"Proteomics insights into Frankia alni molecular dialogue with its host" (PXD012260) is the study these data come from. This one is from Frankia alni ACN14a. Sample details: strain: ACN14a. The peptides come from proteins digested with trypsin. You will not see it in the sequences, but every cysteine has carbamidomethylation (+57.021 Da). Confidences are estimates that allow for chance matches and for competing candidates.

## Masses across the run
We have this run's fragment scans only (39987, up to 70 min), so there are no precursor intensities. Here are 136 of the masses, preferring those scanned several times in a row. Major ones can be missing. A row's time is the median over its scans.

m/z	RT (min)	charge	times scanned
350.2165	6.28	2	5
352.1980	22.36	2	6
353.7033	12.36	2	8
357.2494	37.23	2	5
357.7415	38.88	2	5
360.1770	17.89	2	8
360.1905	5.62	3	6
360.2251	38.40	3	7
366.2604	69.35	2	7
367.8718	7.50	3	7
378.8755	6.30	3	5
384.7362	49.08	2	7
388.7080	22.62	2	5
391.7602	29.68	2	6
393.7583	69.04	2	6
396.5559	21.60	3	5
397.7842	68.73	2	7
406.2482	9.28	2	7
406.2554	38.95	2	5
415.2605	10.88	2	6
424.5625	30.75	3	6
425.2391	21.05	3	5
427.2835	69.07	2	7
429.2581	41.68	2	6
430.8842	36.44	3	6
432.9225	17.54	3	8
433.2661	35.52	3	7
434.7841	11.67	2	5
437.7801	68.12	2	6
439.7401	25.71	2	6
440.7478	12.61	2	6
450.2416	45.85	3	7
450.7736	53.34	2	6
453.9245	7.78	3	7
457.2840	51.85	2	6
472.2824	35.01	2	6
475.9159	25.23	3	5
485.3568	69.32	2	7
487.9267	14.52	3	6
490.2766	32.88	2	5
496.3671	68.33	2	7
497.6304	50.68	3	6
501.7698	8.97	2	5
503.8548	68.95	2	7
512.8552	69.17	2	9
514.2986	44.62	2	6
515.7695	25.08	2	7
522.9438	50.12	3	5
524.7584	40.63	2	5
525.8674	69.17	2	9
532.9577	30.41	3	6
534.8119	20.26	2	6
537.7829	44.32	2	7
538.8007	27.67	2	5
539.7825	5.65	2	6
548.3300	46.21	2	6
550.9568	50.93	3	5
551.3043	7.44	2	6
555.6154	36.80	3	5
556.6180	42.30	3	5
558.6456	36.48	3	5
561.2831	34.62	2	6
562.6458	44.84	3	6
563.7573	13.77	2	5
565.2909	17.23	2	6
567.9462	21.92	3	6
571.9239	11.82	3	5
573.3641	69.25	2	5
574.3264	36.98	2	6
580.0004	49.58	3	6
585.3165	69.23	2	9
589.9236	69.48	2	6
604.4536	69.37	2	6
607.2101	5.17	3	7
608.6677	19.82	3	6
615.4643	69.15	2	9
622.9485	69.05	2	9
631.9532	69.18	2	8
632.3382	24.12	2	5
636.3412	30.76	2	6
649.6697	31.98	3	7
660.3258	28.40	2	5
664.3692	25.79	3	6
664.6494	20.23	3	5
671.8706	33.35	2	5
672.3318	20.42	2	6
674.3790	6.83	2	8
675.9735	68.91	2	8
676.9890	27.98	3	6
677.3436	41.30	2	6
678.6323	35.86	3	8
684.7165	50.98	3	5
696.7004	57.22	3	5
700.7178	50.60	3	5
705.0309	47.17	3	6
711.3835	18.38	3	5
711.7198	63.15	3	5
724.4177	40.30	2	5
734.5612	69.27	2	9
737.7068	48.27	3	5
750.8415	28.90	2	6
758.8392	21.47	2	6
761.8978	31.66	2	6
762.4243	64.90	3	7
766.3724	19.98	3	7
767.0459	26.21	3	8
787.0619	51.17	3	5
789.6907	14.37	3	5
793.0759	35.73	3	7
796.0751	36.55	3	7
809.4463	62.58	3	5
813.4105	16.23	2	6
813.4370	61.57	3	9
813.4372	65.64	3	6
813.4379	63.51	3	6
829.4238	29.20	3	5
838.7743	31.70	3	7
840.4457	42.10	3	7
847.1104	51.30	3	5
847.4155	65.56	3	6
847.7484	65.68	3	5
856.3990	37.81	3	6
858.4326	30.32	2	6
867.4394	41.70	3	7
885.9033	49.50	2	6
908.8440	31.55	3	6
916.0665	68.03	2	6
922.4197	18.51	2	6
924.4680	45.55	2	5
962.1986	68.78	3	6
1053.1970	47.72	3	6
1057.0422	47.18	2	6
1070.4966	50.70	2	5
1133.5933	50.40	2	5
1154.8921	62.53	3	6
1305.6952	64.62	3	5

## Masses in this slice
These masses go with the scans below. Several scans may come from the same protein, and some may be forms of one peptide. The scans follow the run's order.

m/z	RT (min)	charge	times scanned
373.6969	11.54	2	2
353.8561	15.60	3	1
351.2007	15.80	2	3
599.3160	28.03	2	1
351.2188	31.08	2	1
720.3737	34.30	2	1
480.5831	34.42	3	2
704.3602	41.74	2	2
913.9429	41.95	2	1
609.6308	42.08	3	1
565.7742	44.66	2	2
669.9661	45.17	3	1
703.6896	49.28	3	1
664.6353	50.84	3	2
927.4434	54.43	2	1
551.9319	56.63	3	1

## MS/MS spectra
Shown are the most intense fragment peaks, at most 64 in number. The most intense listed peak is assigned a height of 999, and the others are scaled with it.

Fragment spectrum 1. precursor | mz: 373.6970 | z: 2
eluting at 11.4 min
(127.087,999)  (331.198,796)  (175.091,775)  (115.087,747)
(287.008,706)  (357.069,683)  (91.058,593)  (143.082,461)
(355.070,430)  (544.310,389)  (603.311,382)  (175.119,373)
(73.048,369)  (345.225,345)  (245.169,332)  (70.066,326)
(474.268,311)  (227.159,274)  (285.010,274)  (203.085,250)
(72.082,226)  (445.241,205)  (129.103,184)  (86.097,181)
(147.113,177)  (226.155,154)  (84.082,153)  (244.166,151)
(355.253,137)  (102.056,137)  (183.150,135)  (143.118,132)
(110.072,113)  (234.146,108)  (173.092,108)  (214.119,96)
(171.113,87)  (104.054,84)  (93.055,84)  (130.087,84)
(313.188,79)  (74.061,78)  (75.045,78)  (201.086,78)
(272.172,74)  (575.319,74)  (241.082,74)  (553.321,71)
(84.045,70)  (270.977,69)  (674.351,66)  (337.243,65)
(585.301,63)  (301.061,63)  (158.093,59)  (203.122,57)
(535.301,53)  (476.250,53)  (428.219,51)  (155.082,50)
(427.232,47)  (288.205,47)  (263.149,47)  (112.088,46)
Assignment: AMVNPSK
How sure: 99%
Peak identities:
m/z 70.066: imm P
m/z 72.082: imm V
m/z 84.082: imm K-NH3
m/z 104.054: imm M
m/z 129.103: y1-H2O
m/z 130.087: y1-NH3
m/z 147.113: y1
m/z 175.091: a2
m/z 203.085: b2
m/z 214.119: y4-H2O++
m/z 234.146: y2
m/z 313.188: y3-H2O
m/z 331.198: y3
m/z 427.232: y4-H2O
m/z 428.219: y4-NH3
m/z 445.241: y4
m/z 544.310: y5

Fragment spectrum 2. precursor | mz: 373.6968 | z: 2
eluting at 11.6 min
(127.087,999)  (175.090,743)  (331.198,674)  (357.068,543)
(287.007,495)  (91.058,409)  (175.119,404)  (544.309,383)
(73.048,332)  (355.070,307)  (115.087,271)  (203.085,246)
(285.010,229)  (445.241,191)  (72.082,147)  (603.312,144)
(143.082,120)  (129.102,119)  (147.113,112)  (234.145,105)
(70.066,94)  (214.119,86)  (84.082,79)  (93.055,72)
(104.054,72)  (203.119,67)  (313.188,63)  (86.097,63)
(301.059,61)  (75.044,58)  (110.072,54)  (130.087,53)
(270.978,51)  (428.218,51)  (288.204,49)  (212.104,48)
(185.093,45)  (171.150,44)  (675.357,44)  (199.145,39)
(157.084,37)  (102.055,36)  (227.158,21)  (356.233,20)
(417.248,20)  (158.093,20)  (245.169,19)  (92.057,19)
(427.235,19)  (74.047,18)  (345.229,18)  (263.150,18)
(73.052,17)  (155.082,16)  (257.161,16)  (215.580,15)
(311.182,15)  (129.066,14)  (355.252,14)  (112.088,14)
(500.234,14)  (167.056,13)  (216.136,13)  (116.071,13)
The same precursor as scan 1 and at about the same time. The peaks in common include scan 1's b2, y1, y2, y3, y4 and y5.
Assignment: AMVNPSK
How sure: 99%
Peak identities:
m/z 70.066: imm P
m/z 72.082: imm V
m/z 84.082: imm K-NH3
m/z 104.054: imm M
m/z 129.102: y1-H2O
m/z 130.087: y1-NH3
m/z 147.113: y1
m/z 175.090: a2
m/z 203.085: b2
m/z 214.119: y4-H2O++
m/z 216.136: y2-H2O
m/z 234.145: y2
m/z 313.188: y3-H2O
m/z 331.198: y3
m/z 427.235: y4-H2O
m/z 428.218: y4-NH3
m/z 445.241: y4
m/z 544.309: y5

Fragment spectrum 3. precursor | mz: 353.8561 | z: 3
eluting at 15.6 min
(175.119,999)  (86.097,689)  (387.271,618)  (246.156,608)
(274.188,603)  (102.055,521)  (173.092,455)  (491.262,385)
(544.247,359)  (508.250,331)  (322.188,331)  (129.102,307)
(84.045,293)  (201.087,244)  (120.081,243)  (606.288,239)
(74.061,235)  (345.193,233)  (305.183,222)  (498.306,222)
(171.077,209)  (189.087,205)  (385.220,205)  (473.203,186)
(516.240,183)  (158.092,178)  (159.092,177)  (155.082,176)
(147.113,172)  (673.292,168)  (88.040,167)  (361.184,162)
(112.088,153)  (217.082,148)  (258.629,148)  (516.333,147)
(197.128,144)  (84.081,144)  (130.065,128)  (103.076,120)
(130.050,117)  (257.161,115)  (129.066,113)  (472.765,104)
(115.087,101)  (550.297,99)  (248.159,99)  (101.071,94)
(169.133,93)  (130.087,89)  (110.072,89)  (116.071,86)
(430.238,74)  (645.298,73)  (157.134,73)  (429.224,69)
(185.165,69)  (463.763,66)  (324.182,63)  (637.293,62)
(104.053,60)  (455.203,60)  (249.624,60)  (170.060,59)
Assignment: DSRGGAELVR
How sure: 99%
Peak identities:
m/z 84.045: imm E-H2O
m/z 86.097: imm L/I
m/z 88.040: a1
m/z 102.055: imm E
m/z 112.088: imm R-NH3
m/z 158.092: y1-NH3
m/z 175.119: y1
m/z 257.161: y2-NH3
m/z 274.188: y2
m/z 387.271: y3
m/z 455.203: b5-H2O
m/z 463.763: y9-H2O++
m/z 472.765: y9++
m/z 498.306: y4-H2O
m/z 544.247: b6
m/z 645.298: a7
m/z 673.292: b7

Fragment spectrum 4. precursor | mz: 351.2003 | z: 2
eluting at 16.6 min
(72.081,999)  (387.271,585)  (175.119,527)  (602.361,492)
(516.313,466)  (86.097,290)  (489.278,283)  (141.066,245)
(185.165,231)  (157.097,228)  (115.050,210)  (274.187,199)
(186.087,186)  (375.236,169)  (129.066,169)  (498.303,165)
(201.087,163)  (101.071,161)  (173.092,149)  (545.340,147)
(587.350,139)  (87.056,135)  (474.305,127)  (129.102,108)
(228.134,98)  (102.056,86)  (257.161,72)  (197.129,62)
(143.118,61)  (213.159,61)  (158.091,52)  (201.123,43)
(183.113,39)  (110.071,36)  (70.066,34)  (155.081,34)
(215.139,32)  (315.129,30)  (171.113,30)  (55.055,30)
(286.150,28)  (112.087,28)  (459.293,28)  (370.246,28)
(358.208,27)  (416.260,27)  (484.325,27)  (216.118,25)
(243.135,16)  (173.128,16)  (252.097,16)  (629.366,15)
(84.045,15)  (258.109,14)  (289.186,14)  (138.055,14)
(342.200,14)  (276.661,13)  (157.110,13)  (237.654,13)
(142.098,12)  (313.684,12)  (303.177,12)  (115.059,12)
Against scan 3, the neutral mass is about 358.16 Da lighter. Recurring here: scan 3's y1, y2 and y3. Moved by the same mass: scan 3's b6 to 186.087 (b3 here), b7 to 315.129 (b4 here).
Assignment: GGAELVR
How sure: 99%
Peak identities:
m/z 72.081: imm V
m/z 84.045: imm E-H2O
m/z 86.097: imm L/I
m/z 87.056: a2
m/z 101.071: int GA-CO
m/z 102.056: imm E
m/z 112.087: imm R-NH3
m/z 115.050: b2
m/z 129.066: int GA
m/z 157.110: y1-H2O
m/z 158.091: a3
m/z 173.092: int AE-CO
m/z 175.119: y1
m/z 185.165: int LV-CO
m/z 186.087: b3
m/z 201.087: int AE
m/z 213.159: int LV
m/z 215.139: int EL-CO
m/z 243.135: int EL
m/z 257.161: y2-NH3
m/z 258.109: int GAE
m/z 274.187: y2
m/z 313.684: y6-H2O++
m/z 315.129: b4
m/z 342.200: int ELV
m/z 370.246: y3-NH3
m/z 387.271: y3
m/z 498.303: y4-H2O
m/z 516.313: y4
m/z 587.350: y5

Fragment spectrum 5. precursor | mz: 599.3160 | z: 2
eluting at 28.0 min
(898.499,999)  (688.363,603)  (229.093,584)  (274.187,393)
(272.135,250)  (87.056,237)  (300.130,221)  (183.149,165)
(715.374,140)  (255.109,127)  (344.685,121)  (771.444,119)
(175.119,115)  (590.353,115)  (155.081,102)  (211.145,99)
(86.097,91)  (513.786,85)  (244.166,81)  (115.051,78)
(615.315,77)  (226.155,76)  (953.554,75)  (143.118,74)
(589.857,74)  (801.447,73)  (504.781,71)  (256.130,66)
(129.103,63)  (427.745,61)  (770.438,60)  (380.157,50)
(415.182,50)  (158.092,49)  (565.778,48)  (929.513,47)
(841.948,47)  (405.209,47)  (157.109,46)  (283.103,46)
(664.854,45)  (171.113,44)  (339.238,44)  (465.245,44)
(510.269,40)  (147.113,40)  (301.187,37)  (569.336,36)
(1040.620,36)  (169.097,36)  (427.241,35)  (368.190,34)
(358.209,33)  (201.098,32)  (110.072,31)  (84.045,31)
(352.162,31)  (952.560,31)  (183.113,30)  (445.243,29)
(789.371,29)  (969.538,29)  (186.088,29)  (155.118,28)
Assignment: GGNAPLPTTDVR
How sure: 99%
Peak identities:
m/z 86.097: imm L/I
m/z 87.056: a2
m/z 115.051: b2
m/z 157.109: y1-H2O
m/z 158.092: y1-NH3
m/z 169.097: int AP
m/z 175.119: y1
m/z 183.149: int PL-CO
m/z 186.088: int NA
m/z 201.098: a3
m/z 211.145: int PL
m/z 229.093: b3
m/z 272.135: a4
m/z 274.187: y2
m/z 283.103: b4-NH3
m/z 300.130: b4
m/z 344.685: y6++
m/z 380.157: b5-NH3
m/z 415.182: int PTTD
m/z 510.269: b6
m/z 688.363: y6
m/z 801.447: y7
m/z 898.499: y8
m/z 969.538: y9
Apparently also in the isolation window: RPSALILSGGPK, 2+, precursor 598.36. Ions: y1 147.113, y2 244.166, y3 301.187, y4 358.209, y5 445.243, b10 952.560

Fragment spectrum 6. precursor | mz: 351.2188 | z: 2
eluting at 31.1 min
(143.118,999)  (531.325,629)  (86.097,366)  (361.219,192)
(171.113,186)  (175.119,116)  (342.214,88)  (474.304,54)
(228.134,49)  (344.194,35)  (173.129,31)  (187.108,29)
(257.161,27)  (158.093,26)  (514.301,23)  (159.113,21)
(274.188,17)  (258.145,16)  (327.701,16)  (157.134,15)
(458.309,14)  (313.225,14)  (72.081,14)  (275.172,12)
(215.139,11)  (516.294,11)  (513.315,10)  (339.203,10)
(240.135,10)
Assignment: GLGISVR
How sure: 99%
Peak identities:
m/z 72.081: imm V
m/z 86.097: imm L/I
m/z 143.118: a2
m/z 158.093: y1-NH3
m/z 159.113: int SV-CO
m/z 171.113: b2
m/z 175.119: y1
m/z 187.108: int SV
m/z 228.134: b3
m/z 240.135: int GIS-H2O
m/z 257.161: y2-NH3
m/z 258.145: int GIS
m/z 274.188: y2
m/z 342.214: prec-H2O++
m/z 344.194: y3-NH3
m/z 361.219: y3
m/z 474.304: y4
m/z 513.315: y5-H2O
m/z 514.301: y5-NH3
m/z 531.325: y5

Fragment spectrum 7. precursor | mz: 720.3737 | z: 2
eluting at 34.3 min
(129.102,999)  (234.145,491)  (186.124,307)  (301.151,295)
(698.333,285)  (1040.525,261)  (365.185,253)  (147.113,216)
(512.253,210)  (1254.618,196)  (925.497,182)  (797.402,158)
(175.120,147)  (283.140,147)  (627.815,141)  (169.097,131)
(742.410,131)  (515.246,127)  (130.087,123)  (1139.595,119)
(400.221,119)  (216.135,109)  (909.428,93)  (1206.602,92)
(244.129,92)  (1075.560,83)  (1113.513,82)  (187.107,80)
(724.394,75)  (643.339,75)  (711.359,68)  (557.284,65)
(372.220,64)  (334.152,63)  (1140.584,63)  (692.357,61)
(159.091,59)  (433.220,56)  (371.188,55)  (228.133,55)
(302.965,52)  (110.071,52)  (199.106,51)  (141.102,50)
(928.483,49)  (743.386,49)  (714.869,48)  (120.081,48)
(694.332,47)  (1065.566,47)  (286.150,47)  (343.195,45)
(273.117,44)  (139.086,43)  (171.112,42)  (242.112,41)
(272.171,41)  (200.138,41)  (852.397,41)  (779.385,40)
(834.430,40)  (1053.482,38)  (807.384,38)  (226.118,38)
Assignment: GKDVDKVWFMSK
How sure: 99%
Peak identities:
m/z 120.081: imm F
m/z 129.102: y1-H2O
m/z 130.087: y1-NH3
m/z 147.113: y1
m/z 159.091: imm W
m/z 169.097: b2-NH3
m/z 186.124: b2
m/z 216.135: y2-H2O
m/z 234.145: y2
m/z 244.129: int KD
m/z 283.140: b3-H2O
m/z 301.151: b3
m/z 365.185: y3
m/z 400.221: b4
m/z 433.220: int VWF
m/z 512.253: y4
m/z 515.246: b5
m/z 627.815: y10++
m/z 643.339: b6
m/z 698.333: y5
m/z 724.394: b7-H2O
m/z 742.410: b7
m/z 779.385: y6-H2O
m/z 797.402: y6
m/z 925.497: y7
m/z 928.483: b8
m/z 1040.525: y8
m/z 1075.560: b9
m/z 1139.595: y9
m/z 1206.602: b10
m/z 1254.618: y10

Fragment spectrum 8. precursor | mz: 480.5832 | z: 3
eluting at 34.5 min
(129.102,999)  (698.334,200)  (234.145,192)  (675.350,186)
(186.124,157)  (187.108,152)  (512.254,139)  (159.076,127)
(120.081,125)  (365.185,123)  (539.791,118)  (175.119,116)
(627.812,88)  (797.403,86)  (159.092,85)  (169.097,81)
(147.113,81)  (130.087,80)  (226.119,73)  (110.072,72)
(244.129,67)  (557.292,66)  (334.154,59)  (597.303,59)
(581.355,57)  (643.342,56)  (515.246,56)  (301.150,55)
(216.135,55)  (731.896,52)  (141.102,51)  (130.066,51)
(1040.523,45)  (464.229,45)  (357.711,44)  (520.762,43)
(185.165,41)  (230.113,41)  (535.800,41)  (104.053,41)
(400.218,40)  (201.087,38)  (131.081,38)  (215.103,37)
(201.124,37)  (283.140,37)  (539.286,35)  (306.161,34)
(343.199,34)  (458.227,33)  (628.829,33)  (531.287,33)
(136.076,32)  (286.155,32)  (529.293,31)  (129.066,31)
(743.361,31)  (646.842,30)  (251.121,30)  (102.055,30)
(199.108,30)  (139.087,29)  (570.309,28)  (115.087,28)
The same neutral mass as scan 7, at another charge and at about the same time. Recurring here: that scan's y1, y2, y3, y4, y5, y6, y8 and y10++.
Assignment: GKDVDKVWFMSK
How sure: 99%
Peak identities:
m/z 104.053: imm M
m/z 120.081: imm F
m/z 129.102: y1-H2O
m/z 130.087: y1-NH3
m/z 147.113: y1
m/z 159.092: imm W
m/z 169.097: b2-NH3
m/z 186.124: b2
m/z 216.135: y2-H2O
m/z 234.145: y2
m/z 283.140: b3-H2O
m/z 301.150: b3
m/z 343.199: int KDV
m/z 365.185: y3
m/z 400.218: b4
m/z 458.227: int KDVD
m/z 512.254: y4
m/z 515.246: b5
m/z 520.762: y8++
m/z 627.812: y10++
m/z 643.342: b6
m/z 698.334: y5
m/z 797.403: y6
m/z 1040.523: y8

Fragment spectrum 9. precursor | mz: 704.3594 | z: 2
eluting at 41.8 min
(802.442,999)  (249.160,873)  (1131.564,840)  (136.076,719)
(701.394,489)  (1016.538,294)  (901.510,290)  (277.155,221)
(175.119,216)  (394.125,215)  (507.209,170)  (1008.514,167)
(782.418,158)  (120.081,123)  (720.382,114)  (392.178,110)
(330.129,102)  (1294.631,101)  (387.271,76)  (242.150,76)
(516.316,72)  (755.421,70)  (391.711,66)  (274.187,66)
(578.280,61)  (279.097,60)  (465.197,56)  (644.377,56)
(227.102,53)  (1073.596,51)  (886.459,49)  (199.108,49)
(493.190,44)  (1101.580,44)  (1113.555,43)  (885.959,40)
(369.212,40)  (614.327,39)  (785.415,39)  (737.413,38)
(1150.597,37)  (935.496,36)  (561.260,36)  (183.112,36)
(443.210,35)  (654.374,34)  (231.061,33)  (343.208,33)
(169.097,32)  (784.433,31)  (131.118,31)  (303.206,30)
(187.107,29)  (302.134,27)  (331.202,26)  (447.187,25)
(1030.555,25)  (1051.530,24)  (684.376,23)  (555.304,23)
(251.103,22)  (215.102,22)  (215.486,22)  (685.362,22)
Assignment: LYDDVTGQELVR
How sure: 99%
Peak identities:
m/z 136.076: imm Y
m/z 175.119: y1
m/z 187.107: int DV-CO
m/z 215.102: int DV
m/z 231.061: int DD
m/z 249.160: a2
m/z 251.103: int YD-CO
m/z 274.187: y2
m/z 277.155: b2
m/z 279.097: int YD
m/z 330.129: int DDV
m/z 387.271: y3
m/z 392.178: b3
m/z 394.125: int YDD
m/z 493.190: int YDDV
m/z 507.209: b4
m/z 516.316: y4
m/z 644.377: y5
m/z 701.394: y6
m/z 784.433: y7-H2O
m/z 785.415: y7-NH3
m/z 802.442: y7
m/z 901.510: y8
m/z 1016.538: y9
m/z 1113.555: y10-H2O
m/z 1131.564: y10
m/z 1294.631: y11

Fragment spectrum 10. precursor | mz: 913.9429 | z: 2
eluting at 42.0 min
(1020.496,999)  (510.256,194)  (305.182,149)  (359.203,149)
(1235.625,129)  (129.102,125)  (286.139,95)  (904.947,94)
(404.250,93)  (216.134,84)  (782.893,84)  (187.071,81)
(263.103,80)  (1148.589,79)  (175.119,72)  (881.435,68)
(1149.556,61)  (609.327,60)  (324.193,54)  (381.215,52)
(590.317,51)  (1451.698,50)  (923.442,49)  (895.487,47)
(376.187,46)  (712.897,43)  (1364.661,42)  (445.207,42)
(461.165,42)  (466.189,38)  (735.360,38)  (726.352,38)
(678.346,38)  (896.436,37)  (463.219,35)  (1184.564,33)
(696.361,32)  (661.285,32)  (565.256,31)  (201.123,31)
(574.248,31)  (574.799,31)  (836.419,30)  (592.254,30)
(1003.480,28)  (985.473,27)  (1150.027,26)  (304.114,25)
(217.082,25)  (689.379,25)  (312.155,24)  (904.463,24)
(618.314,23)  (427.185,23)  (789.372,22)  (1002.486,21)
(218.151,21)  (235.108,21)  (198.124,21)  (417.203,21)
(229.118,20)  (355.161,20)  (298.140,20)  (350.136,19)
Assignment: FDLSESKPSTGLVMCR
How sure: 99%
Peak identities:
m/z 175.119: y1
m/z 198.124: int SK-H2O
m/z 201.123: int LS
m/z 216.134: int SK
m/z 217.082: int SE
m/z 229.118: int DL
m/z 235.108: a2
m/z 263.103: b2
m/z 286.139: int PST
m/z 304.114: int SES
m/z 376.187: b3
m/z 445.207: b4-H2O
m/z 463.219: b4
m/z 466.189: y3
m/z 565.256: y4
m/z 574.248: b5-H2O
m/z 574.799: y10++
m/z 618.314: y11++
m/z 661.285: b6-H2O
m/z 678.346: y5
m/z 726.352: y13++
m/z 735.360: y6
m/z 782.893: y14++
m/z 789.372: b7-H2O
m/z 836.419: y7
m/z 923.442: y8
m/z 1002.486: y9-H2O
m/z 1020.496: y9
m/z 1148.589: y10
m/z 1235.625: y11
m/z 1364.661: y12
m/z 1451.698: y13

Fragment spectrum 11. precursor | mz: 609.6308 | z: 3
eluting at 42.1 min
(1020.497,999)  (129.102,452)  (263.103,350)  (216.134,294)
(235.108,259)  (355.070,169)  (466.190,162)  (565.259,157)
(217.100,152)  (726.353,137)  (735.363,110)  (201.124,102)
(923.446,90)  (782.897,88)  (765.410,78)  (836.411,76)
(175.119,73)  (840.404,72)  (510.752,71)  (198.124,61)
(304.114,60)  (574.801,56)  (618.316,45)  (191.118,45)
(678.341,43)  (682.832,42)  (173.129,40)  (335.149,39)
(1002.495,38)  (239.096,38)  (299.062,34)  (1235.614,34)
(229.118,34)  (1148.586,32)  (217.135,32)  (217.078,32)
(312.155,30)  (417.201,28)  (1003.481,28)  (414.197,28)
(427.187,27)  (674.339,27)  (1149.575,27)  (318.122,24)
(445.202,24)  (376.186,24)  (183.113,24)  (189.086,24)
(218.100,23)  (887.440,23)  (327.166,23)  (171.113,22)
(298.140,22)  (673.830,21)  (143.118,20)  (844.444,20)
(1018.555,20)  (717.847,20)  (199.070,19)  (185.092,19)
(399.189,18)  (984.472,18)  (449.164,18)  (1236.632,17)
The same neutral mass as scan 10, in a different charge state and at about the same time. The peaks in common include scan 10's y8, y9, y10, y10++, y11, y11++, y13++ and y14++.
Assignment: FDLSESKPSTGLVMCR
How sure: 99%
Peak identities:
m/z 143.118: int GL-CO
m/z 171.113: int GL
m/z 173.129: int LS-CO
m/z 175.119: y1
m/z 183.113: int LS-H2O
m/z 185.092: int PS
m/z 189.086: int ST
m/z 198.124: int SK-H2O
m/z 201.124: int LS
m/z 216.134: int SK
m/z 229.118: int DL
m/z 235.108: a2
m/z 263.103: b2
m/z 304.114: int SES
m/z 318.122: y2-NH3
m/z 335.149: y2
m/z 376.186: b3
m/z 417.201: int LSES
m/z 449.164: y3-NH3
m/z 466.190: y3
m/z 510.752: y9++
m/z 565.259: y4
m/z 574.801: y10++
m/z 618.316: y11++
m/z 673.830: y12-H2O++
m/z 678.341: y5
m/z 682.832: y12++
m/z 726.353: y13++
m/z 735.363: y6
m/z 782.897: y14++
m/z 836.411: y7
m/z 840.404: y15++
m/z 923.446: y8
m/z 1002.495: y9-H2O
m/z 1020.497: y9
m/z 1148.586: y10
m/z 1235.614: y11

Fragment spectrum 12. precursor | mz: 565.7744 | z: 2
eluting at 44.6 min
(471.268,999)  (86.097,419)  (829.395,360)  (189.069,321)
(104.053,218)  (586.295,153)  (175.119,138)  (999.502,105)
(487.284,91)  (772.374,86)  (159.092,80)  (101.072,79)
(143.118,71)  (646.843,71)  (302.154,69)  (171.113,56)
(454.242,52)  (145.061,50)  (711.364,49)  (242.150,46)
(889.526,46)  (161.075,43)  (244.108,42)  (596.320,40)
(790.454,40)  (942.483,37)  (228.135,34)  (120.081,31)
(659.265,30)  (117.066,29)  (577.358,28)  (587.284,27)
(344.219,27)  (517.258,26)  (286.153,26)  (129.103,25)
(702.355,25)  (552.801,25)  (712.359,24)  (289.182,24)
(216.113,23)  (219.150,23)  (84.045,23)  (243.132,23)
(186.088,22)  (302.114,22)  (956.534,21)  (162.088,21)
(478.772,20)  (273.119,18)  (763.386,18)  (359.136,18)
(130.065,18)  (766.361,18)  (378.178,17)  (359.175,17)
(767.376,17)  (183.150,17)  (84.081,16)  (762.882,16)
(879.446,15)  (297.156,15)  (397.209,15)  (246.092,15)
Assignment: MGLGWDPAQR
How sure: 99%
Peak identities:
m/z 84.045: imm Q-NH3
m/z 86.097: imm L/I
m/z 101.072: imm Q
m/z 104.053: imm M
m/z 143.118: int GL-CO
m/z 159.092: imm W
m/z 161.075: a2
m/z 171.113: int GL
m/z 175.119: y1
m/z 189.069: b2
m/z 216.113: int GW-CO
m/z 228.135: int GLG
m/z 244.108: int GW
m/z 286.153: y2-NH3
m/z 297.156: int PAQ
m/z 302.114: int WD
m/z 302.154: b3
m/z 359.136: int GWD
m/z 359.175: b4
m/z 378.178: y6-NH3++
m/z 454.242: y4-NH3
m/z 471.268: y4
m/z 586.295: y5
m/z 772.374: y6
m/z 829.395: y7
m/z 942.483: y8
m/z 999.502: y9

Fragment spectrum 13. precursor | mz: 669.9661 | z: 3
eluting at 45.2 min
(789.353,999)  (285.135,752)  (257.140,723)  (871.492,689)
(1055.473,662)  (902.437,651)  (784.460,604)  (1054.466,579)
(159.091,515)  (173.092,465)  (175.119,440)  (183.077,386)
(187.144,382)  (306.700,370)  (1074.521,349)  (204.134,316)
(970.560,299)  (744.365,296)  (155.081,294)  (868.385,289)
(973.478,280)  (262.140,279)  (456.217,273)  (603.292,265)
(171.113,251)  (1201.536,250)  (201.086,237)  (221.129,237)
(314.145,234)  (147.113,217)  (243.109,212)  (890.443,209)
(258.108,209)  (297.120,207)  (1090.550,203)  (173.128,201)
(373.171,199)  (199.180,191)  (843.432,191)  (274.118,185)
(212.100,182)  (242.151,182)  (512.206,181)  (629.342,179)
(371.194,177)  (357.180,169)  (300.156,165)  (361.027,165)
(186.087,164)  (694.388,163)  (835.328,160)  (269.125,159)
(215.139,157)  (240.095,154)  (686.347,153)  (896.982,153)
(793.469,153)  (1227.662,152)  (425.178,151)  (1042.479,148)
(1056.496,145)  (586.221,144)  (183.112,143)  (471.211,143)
Assignment: EAGGQSWAM[Oxidation]TAIGEFHDGK
How sure: 99%
Peak identities:
m/z 147.113: y1
m/z 159.091: imm W
m/z 173.092: a2
m/z 183.077: b2-H2O
m/z 186.087: int AGG
m/z 201.086: b2
m/z 204.134: y2
m/z 240.095: b3-H2O
m/z 243.109: int GGQ
m/z 258.108: b3
m/z 297.120: b4-H2O
m/z 300.156: int IGE
m/z 314.145: int AGGQ
m/z 425.178: b5-H2O
m/z 456.217: y4
m/z 512.206: b6-H2O
m/z 603.292: y5
m/z 789.353: y7
m/z 902.437: y8
m/z 973.478: y9
m/z 1074.521: y10
m/z 1201.536: b12-H2O
Apparently also in the isolation window: IGAEVSPGDVLVGK, 2+, precursor 670.87. Ions: b2 171.113, b3 242.151, b4 371.194, y8 784.460, y9 871.492, y10 970.560, y13 1227.662

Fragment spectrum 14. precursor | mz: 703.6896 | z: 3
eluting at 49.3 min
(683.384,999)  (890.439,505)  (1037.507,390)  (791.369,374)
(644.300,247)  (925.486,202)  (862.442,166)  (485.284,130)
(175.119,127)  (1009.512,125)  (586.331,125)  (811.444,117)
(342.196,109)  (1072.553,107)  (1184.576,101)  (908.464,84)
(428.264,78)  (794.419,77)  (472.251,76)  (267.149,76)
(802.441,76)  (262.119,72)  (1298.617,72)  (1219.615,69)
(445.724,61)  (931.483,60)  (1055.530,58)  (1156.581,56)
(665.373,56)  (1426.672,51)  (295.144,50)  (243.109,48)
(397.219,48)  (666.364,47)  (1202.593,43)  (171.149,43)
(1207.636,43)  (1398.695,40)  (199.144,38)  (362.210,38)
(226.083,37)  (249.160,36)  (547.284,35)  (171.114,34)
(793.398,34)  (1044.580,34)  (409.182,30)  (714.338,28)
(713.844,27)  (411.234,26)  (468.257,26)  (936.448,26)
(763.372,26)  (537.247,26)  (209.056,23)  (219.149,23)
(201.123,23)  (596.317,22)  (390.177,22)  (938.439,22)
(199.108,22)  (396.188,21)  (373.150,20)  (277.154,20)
Assignment: VRTDGDFVFFNQPTGPGVR
How sure: 99%
Peak identities:
m/z 171.114: int PT-CO
m/z 175.119: y1
m/z 199.108: int PT
m/z 243.109: int NQ
m/z 262.119: int FN
m/z 267.149: int FF-CO
m/z 295.144: int FF
m/z 342.196: y7++
m/z 390.177: int FNQ
m/z 396.188: b7++
m/z 397.219: y8-H2O++
m/z 411.234: y4-NH3
m/z 428.264: y4
m/z 445.724: b8++
m/z 468.257: y5-NH3
m/z 472.251: b4
m/z 485.284: y5
m/z 537.247: int FFNQ
m/z 586.331: y6
m/z 644.300: b6
m/z 665.373: y7-H2O
m/z 666.364: y7-NH3
m/z 683.384: y7
m/z 713.844: b12++
m/z 763.372: a7
m/z 791.369: b7
m/z 794.419: y8-NH3
m/z 811.444: y8
m/z 862.442: a8
m/z 890.439: b8
m/z 908.464: y9-NH3
m/z 925.486: y9
m/z 1009.512: a9
m/z 1037.507: b9
m/z 1055.530: y10-NH3
m/z 1072.553: y10
m/z 1156.581: a10
m/z 1184.576: b10
m/z 1202.593: y11-NH3
m/z 1219.615: y11
m/z 1298.617: b11
m/z 1426.672: b12

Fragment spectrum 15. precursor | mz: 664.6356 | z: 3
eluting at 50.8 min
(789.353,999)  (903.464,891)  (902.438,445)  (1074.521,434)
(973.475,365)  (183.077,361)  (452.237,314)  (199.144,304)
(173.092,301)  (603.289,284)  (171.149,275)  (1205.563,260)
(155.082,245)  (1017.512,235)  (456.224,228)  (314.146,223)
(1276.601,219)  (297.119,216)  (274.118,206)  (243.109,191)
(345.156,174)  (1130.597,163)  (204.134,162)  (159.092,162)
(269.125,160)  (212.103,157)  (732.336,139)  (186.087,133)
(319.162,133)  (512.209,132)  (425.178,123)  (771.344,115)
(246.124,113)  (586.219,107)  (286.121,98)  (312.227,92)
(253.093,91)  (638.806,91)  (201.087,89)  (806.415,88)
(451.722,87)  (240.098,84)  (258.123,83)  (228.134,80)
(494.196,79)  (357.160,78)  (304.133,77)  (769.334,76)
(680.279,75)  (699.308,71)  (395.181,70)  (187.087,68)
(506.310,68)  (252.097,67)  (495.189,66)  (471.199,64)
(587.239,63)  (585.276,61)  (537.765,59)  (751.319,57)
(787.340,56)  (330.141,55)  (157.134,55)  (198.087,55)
Against scan 13, the neutral mass is about 15.99 Da lighter. Shared peaks include scan 13's b2, y2, y4, y5, y7, y8, y9 and y10.
Assignment: EAGGQSWAMTAIGEFHDGK
How sure: 99%
Peak identities:
m/z 159.092: imm W
m/z 173.092: a2
m/z 183.077: b2-H2O
m/z 186.087: int GQ
m/z 201.087: b2
m/z 204.134: y2
m/z 240.098: b3-H2O
m/z 243.109: int GGQ
m/z 246.124: int SW-CO
m/z 253.093: int HD
m/z 258.123: int WA
m/z 274.118: int SW
m/z 286.121: int AMT-H2O
m/z 297.119: b4-H2O
m/z 304.133: int AMT
m/z 314.146: int AGGQ
m/z 319.162: y3
m/z 330.141: int GGQS
m/z 345.156: int SWA
m/z 395.181: y7++
m/z 425.178: b5-H2O
m/z 451.722: y8++
m/z 456.224: y4
m/z 471.199: int GEFH
m/z 512.209: b6-H2O
m/z 537.765: y10++
m/z 585.276: y5-H2O
m/z 603.289: y5
m/z 638.806: y12++
m/z 732.336: y6
m/z 769.334: b8-H2O
m/z 771.344: y7-H2O
m/z 787.340: b8
m/z 789.353: y7
m/z 902.438: y8
m/z 973.475: y9
m/z 1074.521: y10
m/z 1205.563: y11
m/z 1276.601: y12

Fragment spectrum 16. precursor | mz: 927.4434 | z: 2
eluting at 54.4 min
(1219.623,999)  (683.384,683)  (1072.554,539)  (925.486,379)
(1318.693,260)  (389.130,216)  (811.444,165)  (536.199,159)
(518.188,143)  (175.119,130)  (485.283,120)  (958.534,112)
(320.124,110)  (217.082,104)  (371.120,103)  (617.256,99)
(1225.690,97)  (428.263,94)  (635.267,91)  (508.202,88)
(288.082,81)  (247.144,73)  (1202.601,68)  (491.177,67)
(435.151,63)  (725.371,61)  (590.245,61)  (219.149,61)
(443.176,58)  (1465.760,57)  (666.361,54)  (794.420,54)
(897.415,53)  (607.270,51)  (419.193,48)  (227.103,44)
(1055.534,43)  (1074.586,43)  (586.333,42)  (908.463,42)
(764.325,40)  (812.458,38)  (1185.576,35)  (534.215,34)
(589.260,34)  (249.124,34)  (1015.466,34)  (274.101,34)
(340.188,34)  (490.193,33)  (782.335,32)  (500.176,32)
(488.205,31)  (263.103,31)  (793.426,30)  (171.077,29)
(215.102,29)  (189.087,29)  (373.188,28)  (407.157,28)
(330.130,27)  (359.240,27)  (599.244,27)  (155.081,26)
Against scan 14, this peptide measures about 255.17 Da lighter. Shared peaks include scan 14's y4, y5, y6, y7, y8, y9, y10 and y11. Moved by the same mass: that scan's b4 to 217.082 (b2 here), b6 to 389.130 (b4 here), b7 to 536.199 (b5 here), b8 to 635.267 (b6 here), b9 to 782.335 (b7 here).
Assignment: TDGDFVFFNQPTGPGVR
How sure: 99%
Peak identities:
m/z 155.081: int GP
m/z 175.119: y1
m/z 189.087: a2
m/z 217.082: b2
m/z 219.149: int FV-CO
m/z 247.144: int FV
m/z 263.103: int DF
m/z 274.101: b3
m/z 288.082: int DGD
m/z 320.124: int GDF
m/z 371.120: b4-H2O
m/z 389.130: b4
m/z 419.193: int GDFV
m/z 428.263: y4
m/z 435.151: int DGDF
m/z 485.283: y5
m/z 508.202: a5
m/z 518.188: b5-H2O
m/z 536.199: b5
m/z 586.333: y6
m/z 607.270: a6
m/z 617.256: b6-H2O
m/z 635.267: b6
m/z 666.361: y7-NH3
m/z 683.384: y7
m/z 764.325: b7-H2O
m/z 782.335: b7
m/z 793.426: y8-H2O
m/z 794.420: y8-NH3
m/z 811.444: y8
m/z 908.463: y9-NH3
m/z 925.486: y9
m/z 1055.534: y10-NH3
m/z 1072.554: y10
m/z 1202.601: y11-NH3
m/z 1219.623: y11
m/z 1318.693: y12
m/z 1465.760: y13

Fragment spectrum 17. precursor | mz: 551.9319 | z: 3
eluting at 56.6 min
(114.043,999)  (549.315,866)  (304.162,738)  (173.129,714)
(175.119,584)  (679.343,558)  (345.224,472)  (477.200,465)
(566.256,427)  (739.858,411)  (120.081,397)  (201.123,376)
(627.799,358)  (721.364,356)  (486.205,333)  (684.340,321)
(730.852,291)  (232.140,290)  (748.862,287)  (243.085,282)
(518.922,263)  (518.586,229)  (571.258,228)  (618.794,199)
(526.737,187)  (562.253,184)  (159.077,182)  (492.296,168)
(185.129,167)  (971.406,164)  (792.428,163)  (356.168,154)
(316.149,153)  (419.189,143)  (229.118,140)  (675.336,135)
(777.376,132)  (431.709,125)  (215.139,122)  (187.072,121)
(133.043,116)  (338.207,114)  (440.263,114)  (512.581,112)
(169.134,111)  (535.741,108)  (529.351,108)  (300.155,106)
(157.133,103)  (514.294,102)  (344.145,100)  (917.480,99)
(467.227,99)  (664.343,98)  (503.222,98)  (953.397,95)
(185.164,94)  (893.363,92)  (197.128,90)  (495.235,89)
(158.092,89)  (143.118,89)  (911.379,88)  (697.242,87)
Assignment: SIDLDASCILFDER
How sure: 99%
Peak identities:
m/z 120.081: imm F
m/z 133.043: imm C(cam)
m/z 158.092: y1-NH3
m/z 173.129: a2
m/z 175.119: y1
m/z 201.123: b2
m/z 300.155: int LDA
m/z 304.162: y2
m/z 316.149: b3
m/z 344.145: int DLD
m/z 419.189: y3
m/z 566.256: y4
m/z 679.343: y5
m/z 792.428: y6

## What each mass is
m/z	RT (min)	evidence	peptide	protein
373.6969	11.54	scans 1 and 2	AMVNPSK	Transport associated protein (Q0RCX6)
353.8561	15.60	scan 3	DSRGGAELVR	Transport associated protein (Q0RCX6)
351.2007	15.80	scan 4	GGAELVR	Transport associated protein (Q0RCX6)
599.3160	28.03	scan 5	GGNAPLPTTDVR	Transport associated protein (Q0RCX6)
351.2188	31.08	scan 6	GLGISVR	Transport associated protein (Q0RCX6)
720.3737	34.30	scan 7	GKDVDKVWFMSK	Transport associated protein (Q0RCX6)
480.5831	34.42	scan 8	GKDVDKVWFMSK	Transport associated protein (Q0RCX6)
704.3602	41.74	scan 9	LYDDVTGQELVR	Transport associated protein (Q0RCX6)
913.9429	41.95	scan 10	FDLSESKPSTGLVMCR	Transport associated protein (Q0RCX6)
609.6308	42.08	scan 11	FDLSESKPSTGLVMCR	Transport associated protein (Q0RCX6)
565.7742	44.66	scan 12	MGLGWDPAQR	Transport associated protein (Q0RCX6)
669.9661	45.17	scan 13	EAGGQSWAM[Oxidation]TAIGEFHDGK	Transport associated protein (Q0RCX6)
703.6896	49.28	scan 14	VRTDGDFVFFNQPTGPGVR	Transport associated protein (Q0RCX6)
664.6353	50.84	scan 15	EAGGQSWAMTAIGEFHDGK	Transport associated protein (Q0RCX6)
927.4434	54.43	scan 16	TDGDFVFFNQPTGPGVR	Transport associated protein (Q0RCX6)
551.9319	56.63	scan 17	SIDLDASCILFDER	Transport associated protein (Q0RCX6)

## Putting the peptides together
- Scans 1, 2, 3, 4, 5, 6, 7, 8, 9, 10, 11, 12, 13, 14, 15, 16 and 17: 13 peptides of Transport associated protein (FRAAL6074, Q0RCX6). These scans cover residues 8-19, 41-59, 99-115, 336-345, 348-373, 434-461, 465-483 and 487-493 of its 496 residues.